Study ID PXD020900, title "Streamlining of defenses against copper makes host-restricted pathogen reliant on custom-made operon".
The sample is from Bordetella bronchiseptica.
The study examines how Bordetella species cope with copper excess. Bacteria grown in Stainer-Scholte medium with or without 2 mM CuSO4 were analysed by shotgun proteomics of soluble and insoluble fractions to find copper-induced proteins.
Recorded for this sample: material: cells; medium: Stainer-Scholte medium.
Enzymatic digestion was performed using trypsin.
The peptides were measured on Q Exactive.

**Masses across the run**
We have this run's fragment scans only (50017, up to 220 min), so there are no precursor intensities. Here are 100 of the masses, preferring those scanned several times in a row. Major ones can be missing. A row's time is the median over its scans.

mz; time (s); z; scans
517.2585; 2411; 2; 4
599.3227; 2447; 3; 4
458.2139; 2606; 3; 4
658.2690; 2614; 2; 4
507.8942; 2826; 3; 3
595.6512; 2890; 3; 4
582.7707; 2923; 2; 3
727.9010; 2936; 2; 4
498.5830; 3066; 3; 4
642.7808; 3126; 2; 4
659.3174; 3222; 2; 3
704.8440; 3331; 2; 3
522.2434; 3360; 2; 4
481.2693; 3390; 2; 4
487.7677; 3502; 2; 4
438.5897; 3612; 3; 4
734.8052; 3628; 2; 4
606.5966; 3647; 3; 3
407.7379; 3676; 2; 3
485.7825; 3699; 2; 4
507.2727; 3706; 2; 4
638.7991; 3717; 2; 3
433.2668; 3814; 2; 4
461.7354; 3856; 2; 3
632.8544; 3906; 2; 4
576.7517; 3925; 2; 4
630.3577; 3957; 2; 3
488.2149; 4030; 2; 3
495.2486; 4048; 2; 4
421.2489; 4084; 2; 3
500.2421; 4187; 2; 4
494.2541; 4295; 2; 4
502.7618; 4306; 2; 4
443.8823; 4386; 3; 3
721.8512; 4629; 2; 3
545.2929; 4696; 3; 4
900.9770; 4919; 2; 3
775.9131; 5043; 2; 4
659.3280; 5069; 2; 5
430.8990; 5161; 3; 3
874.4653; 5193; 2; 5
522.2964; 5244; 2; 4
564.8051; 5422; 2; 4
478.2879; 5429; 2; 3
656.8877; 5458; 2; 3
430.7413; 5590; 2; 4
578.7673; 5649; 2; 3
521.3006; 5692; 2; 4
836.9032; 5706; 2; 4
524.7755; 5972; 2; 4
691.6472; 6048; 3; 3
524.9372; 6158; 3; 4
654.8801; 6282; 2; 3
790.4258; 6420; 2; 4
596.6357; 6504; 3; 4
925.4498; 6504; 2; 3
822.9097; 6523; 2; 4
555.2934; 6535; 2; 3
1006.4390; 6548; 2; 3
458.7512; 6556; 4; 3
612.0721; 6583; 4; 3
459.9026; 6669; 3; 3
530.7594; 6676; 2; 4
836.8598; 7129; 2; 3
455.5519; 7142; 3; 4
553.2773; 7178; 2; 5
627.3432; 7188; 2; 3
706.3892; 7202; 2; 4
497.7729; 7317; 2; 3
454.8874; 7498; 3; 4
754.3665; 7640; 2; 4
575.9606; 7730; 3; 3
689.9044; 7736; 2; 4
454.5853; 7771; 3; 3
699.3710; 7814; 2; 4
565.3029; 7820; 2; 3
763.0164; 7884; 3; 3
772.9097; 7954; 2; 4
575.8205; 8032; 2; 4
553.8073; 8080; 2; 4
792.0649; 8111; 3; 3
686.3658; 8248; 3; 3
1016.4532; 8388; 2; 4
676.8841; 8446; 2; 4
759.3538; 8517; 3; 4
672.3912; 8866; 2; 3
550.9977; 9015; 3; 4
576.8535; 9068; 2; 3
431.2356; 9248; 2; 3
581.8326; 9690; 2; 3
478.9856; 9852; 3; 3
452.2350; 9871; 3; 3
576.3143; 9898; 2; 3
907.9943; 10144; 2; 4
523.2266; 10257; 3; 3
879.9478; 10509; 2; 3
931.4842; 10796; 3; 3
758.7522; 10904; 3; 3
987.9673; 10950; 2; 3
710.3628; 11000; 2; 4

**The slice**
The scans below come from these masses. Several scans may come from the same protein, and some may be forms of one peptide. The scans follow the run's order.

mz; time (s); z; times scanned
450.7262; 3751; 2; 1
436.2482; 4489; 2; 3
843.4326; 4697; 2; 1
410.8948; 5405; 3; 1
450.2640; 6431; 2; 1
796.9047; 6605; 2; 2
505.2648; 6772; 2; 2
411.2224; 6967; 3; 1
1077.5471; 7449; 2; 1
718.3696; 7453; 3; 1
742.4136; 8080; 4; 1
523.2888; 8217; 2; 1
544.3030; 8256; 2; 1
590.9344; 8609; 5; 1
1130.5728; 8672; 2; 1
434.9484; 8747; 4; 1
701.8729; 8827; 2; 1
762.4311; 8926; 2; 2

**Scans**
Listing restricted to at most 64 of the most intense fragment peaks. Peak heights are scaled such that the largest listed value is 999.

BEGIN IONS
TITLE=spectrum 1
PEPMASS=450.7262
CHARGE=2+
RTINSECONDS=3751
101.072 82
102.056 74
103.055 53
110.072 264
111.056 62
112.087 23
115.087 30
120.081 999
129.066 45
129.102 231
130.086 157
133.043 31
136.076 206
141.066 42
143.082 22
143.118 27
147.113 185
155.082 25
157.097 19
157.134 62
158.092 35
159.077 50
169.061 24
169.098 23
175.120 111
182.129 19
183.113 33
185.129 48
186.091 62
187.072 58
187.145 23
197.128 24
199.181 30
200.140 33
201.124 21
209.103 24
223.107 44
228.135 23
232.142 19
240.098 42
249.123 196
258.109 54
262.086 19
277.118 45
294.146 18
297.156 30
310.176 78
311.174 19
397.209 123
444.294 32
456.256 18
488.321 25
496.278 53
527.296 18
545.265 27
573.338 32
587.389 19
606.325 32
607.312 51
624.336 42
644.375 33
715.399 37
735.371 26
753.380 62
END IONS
Match: FEQVSYK (secure)
Protein: Exported protein (BB0335, A0A0H3LI37)
Annotation: Imm-Q = 101.072; Imm-E = 102.056; Imm-F = 120.081; y1-H2O = 129.102; y1-NH3 = 130.086; Imm-Y = 136.076; y1 = 147.113; QV-CO internal = 200.140; QV internal = 228.135; EQ-H2O internal = 240.098; a2 = 249.123; EQ internal = 258.109; b2 = 277.118; y2 = 310.176; y3 = 397.209; y4 = 496.278; y5-H2O = 606.325; y5-NH3 = 607.312; y5 = 624.336; y6-H2O = 735.371; y6 = 753.380

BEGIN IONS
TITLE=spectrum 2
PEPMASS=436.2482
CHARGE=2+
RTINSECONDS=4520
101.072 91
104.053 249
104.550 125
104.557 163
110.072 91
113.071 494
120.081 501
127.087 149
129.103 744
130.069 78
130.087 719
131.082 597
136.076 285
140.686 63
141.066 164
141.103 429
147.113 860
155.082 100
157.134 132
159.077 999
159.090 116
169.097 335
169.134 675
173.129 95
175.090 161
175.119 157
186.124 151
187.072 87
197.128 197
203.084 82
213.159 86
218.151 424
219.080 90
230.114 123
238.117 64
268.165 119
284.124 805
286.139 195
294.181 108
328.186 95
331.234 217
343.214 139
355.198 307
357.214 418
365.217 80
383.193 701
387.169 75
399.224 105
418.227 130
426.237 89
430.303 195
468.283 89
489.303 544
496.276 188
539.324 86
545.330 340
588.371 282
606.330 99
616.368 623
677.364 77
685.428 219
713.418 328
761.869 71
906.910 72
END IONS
Match: GTPADVLAK (secure)
Protein: Exported protein (BB0335, A0A0H3LI37)
Annotation: y1-H2O = 129.103; y1-NH3 = 130.087; a2 = 131.082; b2-H2O = 141.066; y1 = 147.113; b2 = 159.077; y2 = 218.151; b3-H2O = 238.117; ADV internal = 286.139; DVL internal = 328.186; y3 = 331.234; y7++ = 357.214; y8-NH3++ = 399.224; y4 = 430.303; PADVL internal = 496.276; y5 = 545.330; y6 = 616.368; y7 = 713.418
Likely co-fragmented peptide: DAPVAASLK/2 at m/z 436.25, with b2 = 187.072; b3 = 284.124; b4 = 383.193; y5 = 489.303; y6 = 588.371; y7 = 685.428

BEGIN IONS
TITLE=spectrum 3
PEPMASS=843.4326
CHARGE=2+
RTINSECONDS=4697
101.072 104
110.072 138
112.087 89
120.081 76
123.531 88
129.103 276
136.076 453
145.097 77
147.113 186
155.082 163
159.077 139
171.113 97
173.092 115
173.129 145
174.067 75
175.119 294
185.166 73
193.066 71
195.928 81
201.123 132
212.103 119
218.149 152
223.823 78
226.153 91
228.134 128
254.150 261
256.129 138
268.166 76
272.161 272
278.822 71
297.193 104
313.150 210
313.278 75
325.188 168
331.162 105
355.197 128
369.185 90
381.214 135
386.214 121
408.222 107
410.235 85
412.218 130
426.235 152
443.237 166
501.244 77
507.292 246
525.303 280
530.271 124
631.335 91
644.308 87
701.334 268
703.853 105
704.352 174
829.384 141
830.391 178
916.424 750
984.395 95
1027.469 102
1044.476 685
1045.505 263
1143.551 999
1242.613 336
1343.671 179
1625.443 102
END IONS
Match: LGTATVVQSQGNSGPGGR (secure)
Protein: N-acetyltransferase YedL (L490_1983, A0ABR4RCR4)
Annotation: Imm-Q = 101.072; Imm-R-NH3 = 112.087; TA-CO internal = 145.097; GP internal = 155.082; GT internal = 159.077; b2 = 171.113; TA internal = 173.092; TV-CO internal = 173.129; y1 = 175.119; TV internal = 201.123; GPG internal = 212.103; VQ internal = 228.134; b3-H2O = 254.150; b3 = 272.161; b4-H2O = 325.188; GTAT internal = 331.162; y4-NH3 = 369.185; y4 = 386.214; b5-H2O = 426.235; y5 = 443.237; b6-H2O = 525.303; y6 = 530.271; y7 = 644.308; y8 = 701.334; y9 = 829.384; y10 = 916.424; y11-NH3 = 1027.469; y11 = 1044.476; y12 = 1143.551; y13 = 1242.613; y14 = 1343.671

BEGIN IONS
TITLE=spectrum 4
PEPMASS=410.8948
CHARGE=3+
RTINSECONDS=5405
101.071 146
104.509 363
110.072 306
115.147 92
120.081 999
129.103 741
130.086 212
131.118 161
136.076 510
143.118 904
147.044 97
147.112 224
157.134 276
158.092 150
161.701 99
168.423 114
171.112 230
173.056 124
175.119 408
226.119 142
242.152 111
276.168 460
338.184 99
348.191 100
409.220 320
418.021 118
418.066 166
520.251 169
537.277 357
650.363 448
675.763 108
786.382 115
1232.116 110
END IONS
Match: no reliable match

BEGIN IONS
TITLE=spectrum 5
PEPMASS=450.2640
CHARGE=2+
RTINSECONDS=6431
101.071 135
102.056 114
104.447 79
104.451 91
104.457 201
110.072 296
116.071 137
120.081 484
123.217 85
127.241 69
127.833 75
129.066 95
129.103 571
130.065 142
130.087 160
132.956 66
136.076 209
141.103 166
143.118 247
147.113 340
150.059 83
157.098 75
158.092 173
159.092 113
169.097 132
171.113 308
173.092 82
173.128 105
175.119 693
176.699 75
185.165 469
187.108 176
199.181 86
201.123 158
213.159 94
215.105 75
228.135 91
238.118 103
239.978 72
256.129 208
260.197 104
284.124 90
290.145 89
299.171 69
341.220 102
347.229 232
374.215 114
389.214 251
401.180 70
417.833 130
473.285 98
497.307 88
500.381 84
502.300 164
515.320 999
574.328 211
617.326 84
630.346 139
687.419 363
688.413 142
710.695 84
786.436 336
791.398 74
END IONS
Match: LGVDPASLK (secure)
Protein: Exported protein (BB0335, A0A0H3LI37)
Annotation: y1-H2O = 129.103; y1-NH3 = 130.087; a2 = 143.118; y1 = 147.113; b2 = 171.113; y4-NH3++ = 201.123; PAS-H2O internal = 238.118; PAS internal = 256.129; y2 = 260.197; DPA internal = 284.124; y3 = 347.229; y5-H2O = 497.307; y5 = 515.320; y6 = 630.346; y8 = 786.436

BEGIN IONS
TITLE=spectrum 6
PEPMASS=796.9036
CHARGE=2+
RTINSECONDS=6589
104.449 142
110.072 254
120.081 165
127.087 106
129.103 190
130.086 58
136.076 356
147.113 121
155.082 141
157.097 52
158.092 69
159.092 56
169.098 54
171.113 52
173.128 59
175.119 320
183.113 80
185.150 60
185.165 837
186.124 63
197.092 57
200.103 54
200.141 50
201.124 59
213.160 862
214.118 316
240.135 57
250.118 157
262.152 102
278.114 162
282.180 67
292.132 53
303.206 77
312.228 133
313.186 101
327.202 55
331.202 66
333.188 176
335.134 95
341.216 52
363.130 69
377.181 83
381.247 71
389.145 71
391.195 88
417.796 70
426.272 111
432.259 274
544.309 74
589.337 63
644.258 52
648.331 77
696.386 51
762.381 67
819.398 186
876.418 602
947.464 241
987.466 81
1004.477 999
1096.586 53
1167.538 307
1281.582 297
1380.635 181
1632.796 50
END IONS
Match: LVVNYGAGGNTDVASR (secure)
Protein: Exported protein (BB0335, A0A0H3LI37)
Annotation: Imm-Y = 136.076; y1-NH3 = 158.092; VA internal = 171.113; y1 = 175.119; a2 = 185.165; VN-CO internal = 186.124; b2 = 213.160; VN internal = 214.118; NY-CO internal = 250.118; y2 = 262.152; NY internal = 278.114; YGA internal = 292.132; b3 = 312.228; VVN internal = 313.186; y3 = 333.188; NYG internal = 335.134; VNY internal = 377.181; b4 = 426.272; y4 = 432.259; b5 = 589.337; y6 = 648.331; y7 = 762.381; y8 = 819.398; y9 = 876.418; y10 = 947.464; y11 = 1004.477; y12 = 1167.538; y13 = 1281.582

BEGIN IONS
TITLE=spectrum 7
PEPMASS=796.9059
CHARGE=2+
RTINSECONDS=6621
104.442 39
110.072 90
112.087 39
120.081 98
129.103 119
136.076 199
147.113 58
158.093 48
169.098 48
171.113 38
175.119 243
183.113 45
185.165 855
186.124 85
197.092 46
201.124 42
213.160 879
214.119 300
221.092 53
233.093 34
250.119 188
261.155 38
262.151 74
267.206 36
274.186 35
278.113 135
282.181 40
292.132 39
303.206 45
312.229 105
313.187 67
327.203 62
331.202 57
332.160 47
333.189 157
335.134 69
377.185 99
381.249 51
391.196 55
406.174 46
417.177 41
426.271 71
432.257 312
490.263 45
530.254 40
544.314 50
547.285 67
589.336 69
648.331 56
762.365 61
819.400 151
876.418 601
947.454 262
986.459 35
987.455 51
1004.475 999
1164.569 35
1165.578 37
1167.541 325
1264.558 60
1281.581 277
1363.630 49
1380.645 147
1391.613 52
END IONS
Same precursor as scan 6. Recurring here: that scan's y4, y6, y8, y9, y10, y11, y12 and y13.
Match: LVVNYGAGGNTDVASR (secure)
Protein: Exported protein (BB0335, A0A0H3LI37)
Annotation: Imm-R-NH3 = 112.087; Imm-Y = 136.076; y1-NH3 = 158.093; VA internal = 171.113; y1 = 175.119; a2 = 185.165; VN-CO internal = 186.124; b2 = 213.160; VN internal = 214.119; YG internal = 221.092; NY-CO internal = 250.119; y2 = 262.151; NY internal = 278.113; YGA internal = 292.132; b3 = 312.229; VVN internal = 313.187; y3 = 333.189; NYG internal = 335.134; VNY internal = 377.185; NYGA internal = 406.174; b4 = 426.271; y4 = 432.257; y5-NH3 = 530.254; y5 = 547.285; b5 = 589.336; y6 = 648.331; y8 = 819.400; y9 = 876.418; y10 = 947.454; y11-H2O = 986.459; y11-NH3 = 987.455; y11 = 1004.475; y12 = 1167.541; y13-NH3 = 1264.558; y13 = 1281.581; y14-NH3 = 1363.630; y14 = 1380.645

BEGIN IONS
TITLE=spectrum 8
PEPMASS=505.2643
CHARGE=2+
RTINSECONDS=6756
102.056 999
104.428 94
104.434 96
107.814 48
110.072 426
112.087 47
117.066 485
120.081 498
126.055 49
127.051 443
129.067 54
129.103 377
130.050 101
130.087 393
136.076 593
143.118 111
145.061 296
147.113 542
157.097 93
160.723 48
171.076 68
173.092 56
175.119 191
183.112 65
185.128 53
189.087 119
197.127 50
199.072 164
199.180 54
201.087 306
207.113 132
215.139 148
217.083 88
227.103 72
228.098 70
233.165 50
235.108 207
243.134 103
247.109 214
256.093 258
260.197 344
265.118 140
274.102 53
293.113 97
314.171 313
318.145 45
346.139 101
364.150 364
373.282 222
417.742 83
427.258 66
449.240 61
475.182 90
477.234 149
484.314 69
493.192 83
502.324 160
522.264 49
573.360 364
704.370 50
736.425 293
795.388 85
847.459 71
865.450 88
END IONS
Match: GSEYAELLK (secure)
Protein: Exported protein (BB0335, A0A0H3LI37)
Annotation: Imm-E = 102.056; a2 = 117.066; b2-H2O = 127.051; y1-H2O = 129.103; y1-NH3 = 130.087; Imm-Y = 136.076; b2 = 145.061; y1 = 147.113; b3-H2O = 256.093; y2 = 260.197; b3 = 274.102; AEL internal = 314.171; EYA-H2O internal = 346.139; EYA internal = 364.150; y3 = 373.282; AELL internal = 427.258; YAEL internal = 477.234; y4-H2O = 484.314; EYAE internal = 493.192; y4 = 502.324; y5 = 573.360; y6 = 736.425; y7-H2O = 847.459

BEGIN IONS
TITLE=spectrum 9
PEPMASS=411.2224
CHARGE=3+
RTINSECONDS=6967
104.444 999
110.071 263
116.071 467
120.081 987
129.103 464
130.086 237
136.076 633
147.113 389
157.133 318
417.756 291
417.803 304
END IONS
Match: KEDAELAAKEK (uncertain)
Protein: Putative 4-hydroxy-4-methyl-2-oxoglutarate aldolase (L490_3149, A0ABR4RAH1), if the peptide is right
Annotation: y1-H2O = 129.103; y1-NH3 = 130.086; y1 = 147.113

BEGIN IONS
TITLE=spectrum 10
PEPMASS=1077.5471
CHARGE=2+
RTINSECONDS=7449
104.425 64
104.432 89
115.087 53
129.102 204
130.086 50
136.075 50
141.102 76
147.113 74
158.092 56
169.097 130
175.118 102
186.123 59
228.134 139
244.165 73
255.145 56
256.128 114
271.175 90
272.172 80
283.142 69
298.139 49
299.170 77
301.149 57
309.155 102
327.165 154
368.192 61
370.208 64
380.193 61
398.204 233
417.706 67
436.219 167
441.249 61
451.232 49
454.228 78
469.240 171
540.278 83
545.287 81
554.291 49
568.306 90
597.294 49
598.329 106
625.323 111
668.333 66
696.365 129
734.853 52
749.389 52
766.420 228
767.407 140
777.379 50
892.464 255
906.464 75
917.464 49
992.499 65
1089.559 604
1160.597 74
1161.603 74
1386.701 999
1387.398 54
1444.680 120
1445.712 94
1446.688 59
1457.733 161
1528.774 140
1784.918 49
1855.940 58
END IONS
Match: VGAAPASAAAPEAPPEPAPASAPR as its M+1 isotope (secure)
Protein: Methyl-accepting chemotaxis protein I (tsr, A0A0H3LNM7)
Annotation: a2 = 129.102; AP-CO internal = 141.102; y1-NH3 = 158.092; AP internal = 169.097; y1 = 175.118; b3 = 228.134; y2-NH3 = 255.145; PAS internal = 256.128; a4 = 271.175; y2 = 272.172; APE internal = 298.139; b4 = 299.170; ASAA internal = 301.149; APAS internal = 327.165; PASAA internal = 398.204; PASAAA internal = 469.240; b7 = 554.291; y6 = 598.329; b8 = 625.323; b9 = 696.365; b10-H2O = 749.389; y8 = 766.420; b10 = 767.407; y10 = 992.499; y11 = 1089.559; y12 = 1160.597; y12 iso1 = 1161.603; y14 = 1386.701; y15 = 1457.733; y16 = 1528.774

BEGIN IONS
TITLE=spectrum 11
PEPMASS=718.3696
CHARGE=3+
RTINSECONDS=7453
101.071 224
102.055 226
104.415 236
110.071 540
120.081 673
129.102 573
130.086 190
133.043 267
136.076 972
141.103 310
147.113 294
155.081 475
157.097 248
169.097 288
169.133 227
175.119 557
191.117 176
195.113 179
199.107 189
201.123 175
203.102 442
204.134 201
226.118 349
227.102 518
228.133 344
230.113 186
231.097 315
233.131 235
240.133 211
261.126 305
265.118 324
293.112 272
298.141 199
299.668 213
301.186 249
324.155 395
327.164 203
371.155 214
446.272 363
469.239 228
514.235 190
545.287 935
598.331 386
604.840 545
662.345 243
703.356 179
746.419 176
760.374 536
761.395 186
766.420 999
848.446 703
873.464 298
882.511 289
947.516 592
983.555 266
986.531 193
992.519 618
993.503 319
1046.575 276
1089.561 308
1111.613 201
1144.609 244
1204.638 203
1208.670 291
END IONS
Match: VGAAPASAAAPEAPPEPAPASAPR (probable)
Protein: Methyl-accepting chemotaxis protein I (tsr, A0A0H3LNM7)
Annotation: Imm-E = 102.055; a2 = 129.102; b2 = 157.097; y1 = 175.119; b3 = 228.133; ASA internal = 230.113; AAP internal = 240.133; APE internal = 298.141; y6++ = 299.668; PPE internal = 324.155; APAS internal = 327.164; PASAAA internal = 469.239; y11++ = 545.287; y6 = 598.331; y8 = 766.420; y10 = 992.519; b12 = 993.503; y11 = 1089.561

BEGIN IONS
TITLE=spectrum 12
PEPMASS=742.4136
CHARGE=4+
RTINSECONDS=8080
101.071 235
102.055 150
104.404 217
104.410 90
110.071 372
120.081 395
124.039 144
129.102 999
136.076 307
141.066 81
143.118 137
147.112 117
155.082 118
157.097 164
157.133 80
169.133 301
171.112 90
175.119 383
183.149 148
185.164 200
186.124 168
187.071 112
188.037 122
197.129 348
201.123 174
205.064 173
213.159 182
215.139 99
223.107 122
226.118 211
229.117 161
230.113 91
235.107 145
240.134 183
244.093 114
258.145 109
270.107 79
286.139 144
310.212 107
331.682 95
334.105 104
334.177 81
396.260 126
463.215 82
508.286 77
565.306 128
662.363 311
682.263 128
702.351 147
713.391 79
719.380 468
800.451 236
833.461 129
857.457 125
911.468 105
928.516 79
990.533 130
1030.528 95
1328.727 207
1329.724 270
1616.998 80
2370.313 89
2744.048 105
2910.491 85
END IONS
Match: GM(ox)EKPLGKPVIVENKPGALGTIGPGYVAR as its M+2 isotope (favoured) or GM(ox)EKPLGKPVIVEN(deam)KPGALGTIGPGYVAR as its M+1 isotope (outside chance)
Either deamidation, or the instrument picked a heavier isotope.
Protein: Exported protein (BB0335, A0A0H3LI37)
Annotation for the leading candidate: Imm-E = 102.055; Imm-Y = 136.076; b2-CH4SO = 141.066; y1 = 175.119; b2 = 205.064; PGA internal = 226.118; b3-CH4SO = 270.107; PVI internal = 310.212; y6++ = 331.682; b3 = 334.105; YVA internal = 334.177; KPLG internal = 396.260; y4 = 508.286; y5 = 565.306; y6 = 662.363; y7-NH3 = 702.351; y7 = 719.380; b8 = 857.457; y10 = 990.533; y14 = 1328.727; y14 iso1 = 1329.724

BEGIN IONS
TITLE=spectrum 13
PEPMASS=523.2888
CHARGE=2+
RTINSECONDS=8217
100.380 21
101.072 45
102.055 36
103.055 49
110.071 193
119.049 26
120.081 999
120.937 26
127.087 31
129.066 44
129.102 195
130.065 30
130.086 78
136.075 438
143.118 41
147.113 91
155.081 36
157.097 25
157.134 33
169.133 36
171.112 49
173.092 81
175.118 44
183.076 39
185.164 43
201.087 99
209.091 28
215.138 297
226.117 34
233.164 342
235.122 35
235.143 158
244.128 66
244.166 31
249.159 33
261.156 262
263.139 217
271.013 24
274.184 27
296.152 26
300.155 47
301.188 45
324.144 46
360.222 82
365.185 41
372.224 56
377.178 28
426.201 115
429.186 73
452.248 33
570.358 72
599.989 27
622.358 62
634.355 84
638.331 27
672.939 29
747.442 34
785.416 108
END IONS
Match: EALAIGMVNK (probable)
Protein: Enoyl-CoA hydratase/isomerase family protein (L490_4306, A0ABR4RIU3)
Annotation: a1 = 102.055; y1-H2O = 129.102; y1-NH3 = 130.086; y1 = 147.113; a2 = 173.092; b2-H2O = 183.076; b2 = 201.087; y2-NH3 = 244.128; y2 = 261.156; y3 = 360.222; b8 = 785.416
Likely co-fragmented peptide: EAVLGLVAM(ox)K/2 at m/z 523.80, with b3 = 300.155; y3 = 365.185; y6 = 634.355; y7 = 747.442

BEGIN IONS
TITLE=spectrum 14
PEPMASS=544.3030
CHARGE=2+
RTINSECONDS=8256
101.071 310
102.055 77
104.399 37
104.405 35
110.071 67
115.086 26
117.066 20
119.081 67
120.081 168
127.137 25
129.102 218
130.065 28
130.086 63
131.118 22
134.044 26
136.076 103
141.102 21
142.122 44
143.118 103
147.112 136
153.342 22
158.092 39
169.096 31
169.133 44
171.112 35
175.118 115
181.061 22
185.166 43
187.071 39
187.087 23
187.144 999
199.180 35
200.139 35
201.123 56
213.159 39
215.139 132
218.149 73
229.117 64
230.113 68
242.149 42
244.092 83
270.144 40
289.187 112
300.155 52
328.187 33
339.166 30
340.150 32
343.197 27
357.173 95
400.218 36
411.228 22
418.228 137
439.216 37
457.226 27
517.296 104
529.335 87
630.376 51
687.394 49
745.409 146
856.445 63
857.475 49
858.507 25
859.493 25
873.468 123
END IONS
Match: TLQDLVEAAK (secure)
Protein: Exported protein (BB0335, A0A0H3LI37)
Annotation: Imm-Q = 101.071; Imm-E = 102.055; y1-H2O = 129.102; y1-NH3 = 130.086; y1 = 147.112; LV-CO internal = 185.166; a2 = 187.144; y2-H2O = 200.139; y2-NH3 = 201.123; LV internal = 213.159; b2 = 215.139; y2 = 218.149; DL internal = 229.117; LQ internal = 242.149; QD internal = 244.092; y3 = 289.187; VEA internal = 300.155; DLV internal = 328.187; b3 = 343.197; LQD internal = 357.173; y4-H2O = 400.218; y4 = 418.228; DLVE internal = 457.226; y5 = 517.296; y6 = 630.376; y7 = 745.409; y8-NH3 = 856.445; y8 = 873.468

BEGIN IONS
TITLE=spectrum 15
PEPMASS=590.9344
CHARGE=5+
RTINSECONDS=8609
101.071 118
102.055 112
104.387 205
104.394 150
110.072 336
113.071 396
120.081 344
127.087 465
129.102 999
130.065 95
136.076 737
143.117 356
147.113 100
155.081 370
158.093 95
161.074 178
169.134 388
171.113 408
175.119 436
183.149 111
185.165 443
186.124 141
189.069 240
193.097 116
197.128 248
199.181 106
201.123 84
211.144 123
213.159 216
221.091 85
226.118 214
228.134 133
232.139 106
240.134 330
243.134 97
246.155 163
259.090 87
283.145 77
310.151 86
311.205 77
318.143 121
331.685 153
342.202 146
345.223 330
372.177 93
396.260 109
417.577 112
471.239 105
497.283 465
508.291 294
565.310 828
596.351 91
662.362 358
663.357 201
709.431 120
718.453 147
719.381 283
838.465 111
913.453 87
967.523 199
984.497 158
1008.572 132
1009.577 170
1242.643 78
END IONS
Match: GMEKPLGKPVIVENKPGALGTIGPGYVAR as its M+2 isotope (probable)
Protein: Exported protein (BB0335, A0A0H3LI37)
Annotation: Imm-E = 102.055; Imm-Y = 136.076; y1-NH3 = 158.093; a2 = 161.074; y1 = 175.119; b2 = 189.069; PGA internal = 226.118; y2 = 246.155; PGY internal = 318.143; y6++ = 331.685; IVE internal = 342.202; y3 = 345.223; KPLG internal = 396.260; y4 = 508.291; y5 = 565.310; y6 = 662.362; y7 = 719.381; b20++ = 1008.572

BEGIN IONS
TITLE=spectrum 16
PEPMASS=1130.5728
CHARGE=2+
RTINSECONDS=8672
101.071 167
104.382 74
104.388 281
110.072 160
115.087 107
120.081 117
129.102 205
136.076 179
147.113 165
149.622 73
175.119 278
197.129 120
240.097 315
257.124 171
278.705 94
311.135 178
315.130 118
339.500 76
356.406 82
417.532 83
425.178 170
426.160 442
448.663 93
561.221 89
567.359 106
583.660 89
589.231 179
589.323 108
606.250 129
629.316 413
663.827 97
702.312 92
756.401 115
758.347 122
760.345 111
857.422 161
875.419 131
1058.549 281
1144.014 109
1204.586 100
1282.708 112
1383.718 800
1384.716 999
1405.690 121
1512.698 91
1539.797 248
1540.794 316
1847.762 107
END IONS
Match: no peptide assigned
Seems to contain ions of: QQADYIGVPVEGPFKPGHYR/2 at m/z 1129.57, with y1 = 175.119; b2 = 257.124; b5 = 606.250; y5 = 629.316; y9 = 1058.549; y12 = 1383.718; y14 = 1539.797

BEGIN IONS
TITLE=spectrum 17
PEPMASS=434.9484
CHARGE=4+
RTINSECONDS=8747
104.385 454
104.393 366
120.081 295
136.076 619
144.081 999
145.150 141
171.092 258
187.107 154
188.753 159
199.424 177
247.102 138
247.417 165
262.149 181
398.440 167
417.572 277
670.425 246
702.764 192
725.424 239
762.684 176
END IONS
Match: no peptide assigned

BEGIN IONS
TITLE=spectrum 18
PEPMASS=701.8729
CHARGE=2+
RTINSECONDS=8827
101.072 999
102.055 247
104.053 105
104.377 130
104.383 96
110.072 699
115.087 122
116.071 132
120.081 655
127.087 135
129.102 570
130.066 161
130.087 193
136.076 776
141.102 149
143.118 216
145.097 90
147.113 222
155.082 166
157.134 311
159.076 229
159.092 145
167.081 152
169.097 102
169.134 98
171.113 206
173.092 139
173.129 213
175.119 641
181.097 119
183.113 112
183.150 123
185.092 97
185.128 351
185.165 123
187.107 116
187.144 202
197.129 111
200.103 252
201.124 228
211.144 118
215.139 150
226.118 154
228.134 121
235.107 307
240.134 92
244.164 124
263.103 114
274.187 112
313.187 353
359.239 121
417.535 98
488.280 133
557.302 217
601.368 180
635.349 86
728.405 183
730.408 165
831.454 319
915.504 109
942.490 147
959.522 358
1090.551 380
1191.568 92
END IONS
Match: LAQMQTEIEALR (secure)
Protein: Acyl-CoA dehydrogenase (L490_4547, A0ABR4RKX0)
Annotation: Imm-Q = 101.072; Imm-E = 102.055; Imm-M = 104.053; a2 = 157.134; y1 = 175.119; b2 = 185.128; b3 = 313.187; y3 = 359.239; y4 = 488.280; y5 = 601.368; y6 = 730.408; y7 = 831.454; y8-NH3 = 942.490; y8 = 959.522; y9 = 1090.551

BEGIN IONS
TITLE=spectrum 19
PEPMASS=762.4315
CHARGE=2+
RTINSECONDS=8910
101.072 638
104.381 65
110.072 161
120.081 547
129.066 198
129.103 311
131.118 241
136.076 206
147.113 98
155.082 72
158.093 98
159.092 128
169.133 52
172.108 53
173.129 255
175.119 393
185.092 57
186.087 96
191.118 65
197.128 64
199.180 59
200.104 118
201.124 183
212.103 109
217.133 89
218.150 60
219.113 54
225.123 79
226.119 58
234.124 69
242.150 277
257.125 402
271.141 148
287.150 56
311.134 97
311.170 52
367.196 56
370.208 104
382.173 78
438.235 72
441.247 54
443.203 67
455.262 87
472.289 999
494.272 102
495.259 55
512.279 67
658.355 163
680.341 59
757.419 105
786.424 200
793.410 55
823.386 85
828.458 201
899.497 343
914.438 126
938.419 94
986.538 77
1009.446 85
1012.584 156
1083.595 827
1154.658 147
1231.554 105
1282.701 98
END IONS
Match: LQQAALAAVADPVTR (secure)
Protein: Exported protein (BB0335, A0A0H3LI37)
Annotation: Imm-Q = 101.072; y1-NH3 = 158.093; PV-CO internal = 169.133; QA-CO internal = 172.108; VT-CO internal = 173.129; y1 = 175.119; PV internal = 197.128; QA internal = 200.104; VT internal = 201.124; b2-NH3 = 225.123; b2 = 242.150; QAA internal = 271.141; b3 = 370.208; b4 = 441.247; y4-NH3 = 455.262; y4 = 472.289; b5-H2O = 494.272; b5-NH3 = 495.259; b5 = 512.279; y6 = 658.355; y7 = 757.419; y8 = 828.458; y9 = 899.497; y10 = 1012.584; y12 = 1154.658; y13 = 1282.701
Likely co-fragmented peptide: GAQWPSIGAGIQGQR/2 at m/z 763.40, with b2 = 129.066; b3 = 257.125; b4 = 443.203; y8 = 786.424; y10 = 986.538; y11 = 1083.595

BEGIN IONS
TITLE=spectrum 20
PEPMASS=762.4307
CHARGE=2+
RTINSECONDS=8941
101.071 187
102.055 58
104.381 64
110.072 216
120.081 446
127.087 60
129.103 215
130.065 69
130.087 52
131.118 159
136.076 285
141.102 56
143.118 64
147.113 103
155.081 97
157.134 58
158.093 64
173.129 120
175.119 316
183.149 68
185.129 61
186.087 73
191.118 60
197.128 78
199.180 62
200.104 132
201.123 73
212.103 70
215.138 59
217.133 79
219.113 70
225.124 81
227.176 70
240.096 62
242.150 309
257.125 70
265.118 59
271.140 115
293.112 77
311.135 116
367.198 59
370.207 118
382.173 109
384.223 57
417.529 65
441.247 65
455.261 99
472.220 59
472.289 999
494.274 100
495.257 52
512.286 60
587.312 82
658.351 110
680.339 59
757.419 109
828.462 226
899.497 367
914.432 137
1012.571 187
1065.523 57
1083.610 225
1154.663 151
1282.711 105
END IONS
The same precursor as scan 19. Shared peaks include that scan's y4, y6, y7, y8, y9, y10, y12 and y13.
Match: LQQAALAAVADPVTR (secure)
Protein: Exported protein (BB0335, A0A0H3LI37)
Annotation: Imm-Q = 101.071; AL-CO internal = 157.134; y1-NH3 = 158.093; VT-CO internal = 173.129; y1 = 175.119; AL internal = 185.129; PV internal = 197.128; QA internal = 200.104; VT internal = 201.123; b2-NH3 = 225.124; b2 = 242.150; QQ internal = 257.125; QAA internal = 271.140; b3 = 370.207; QAAL internal = 384.223; b4 = 441.247; y4-NH3 = 455.261; y4 = 472.289; b5-H2O = 494.274; b5-NH3 = 495.257; b5 = 512.286; y5 = 587.312; y6 = 658.351; y7 = 757.419; y8 = 828.462; y9 = 899.497; y10 = 1012.571; y11 = 1083.610; y12 = 1154.663; y13 = 1282.711

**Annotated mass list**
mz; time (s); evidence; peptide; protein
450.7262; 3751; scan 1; FEQVSYK; Exported protein (A0A0H3LI37)
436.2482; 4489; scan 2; GTPADVLAK; Exported protein (A0A0H3LI37)
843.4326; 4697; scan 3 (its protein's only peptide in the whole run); LGTATVVQSQGNSGPGGR; N-acetyltransferase YedL (A0ABR4RCR4) (rests on one peptide)
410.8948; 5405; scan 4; unlabelled; -
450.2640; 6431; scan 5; LGVDPASLK; Exported protein (A0A0H3LI37)
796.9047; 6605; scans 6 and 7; LVVNYGAGGNTDVASR; Exported protein (A0A0H3LI37)
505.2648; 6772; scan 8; GSEYAELLK; Exported protein (A0A0H3LI37)
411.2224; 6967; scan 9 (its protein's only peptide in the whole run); KEDAELAAKEK (uncertain); Putative 4-hydroxy-4-methyl-2-oxoglutarate aldolase (A0ABR4RAH1), if the peptide is right (rests on one peptide)
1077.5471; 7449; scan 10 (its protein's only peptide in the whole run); VGAAPASAAAPEAPPEPAPASAPR as its M+1 isotope; tsr (rests on one peptide)
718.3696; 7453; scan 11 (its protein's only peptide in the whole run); VGAAPASAAAPEAPPEPAPASAPR; tsr (rests on one peptide)
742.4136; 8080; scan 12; GM(ox)EKPLGKPVIVENKPGALGTIGPGYVAR as its M+2 isotope (uncertain); Exported protein (A0A0H3LI37)
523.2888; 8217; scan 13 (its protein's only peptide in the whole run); EALAIGMVNK; Enoyl-CoA hydratase/isomerase family protein (A0ABR4RIU3) (rests on one peptide)
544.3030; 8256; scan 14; TLQDLVEAAK; Exported protein (A0A0H3LI37)
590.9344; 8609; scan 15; GMEKPLGKPVIVENKPGALGTIGPGYVAR as its M+2 isotope; Exported protein (A0A0H3LI37)
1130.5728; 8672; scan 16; unlabelled; -
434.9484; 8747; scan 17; unlabelled; -
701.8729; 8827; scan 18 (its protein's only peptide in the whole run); LAQMQTEIEALR; Acyl-CoA dehydrogenase (A0ABR4RKX0) (rests on one peptide)
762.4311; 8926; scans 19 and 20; LQQAALAAVADPVTR; Exported protein (A0A0H3LI37)

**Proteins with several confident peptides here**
- Scans 1, 2, 5, 6, 7, 8, 12, 14, 15, 19 and 20: 8 peptides of Exported protein (BB0335, A0A0H3LI37). These scans cover residues 33-48, 53-81, 136-145, 174-180, 253-276 and 282-299 of its 318 residues.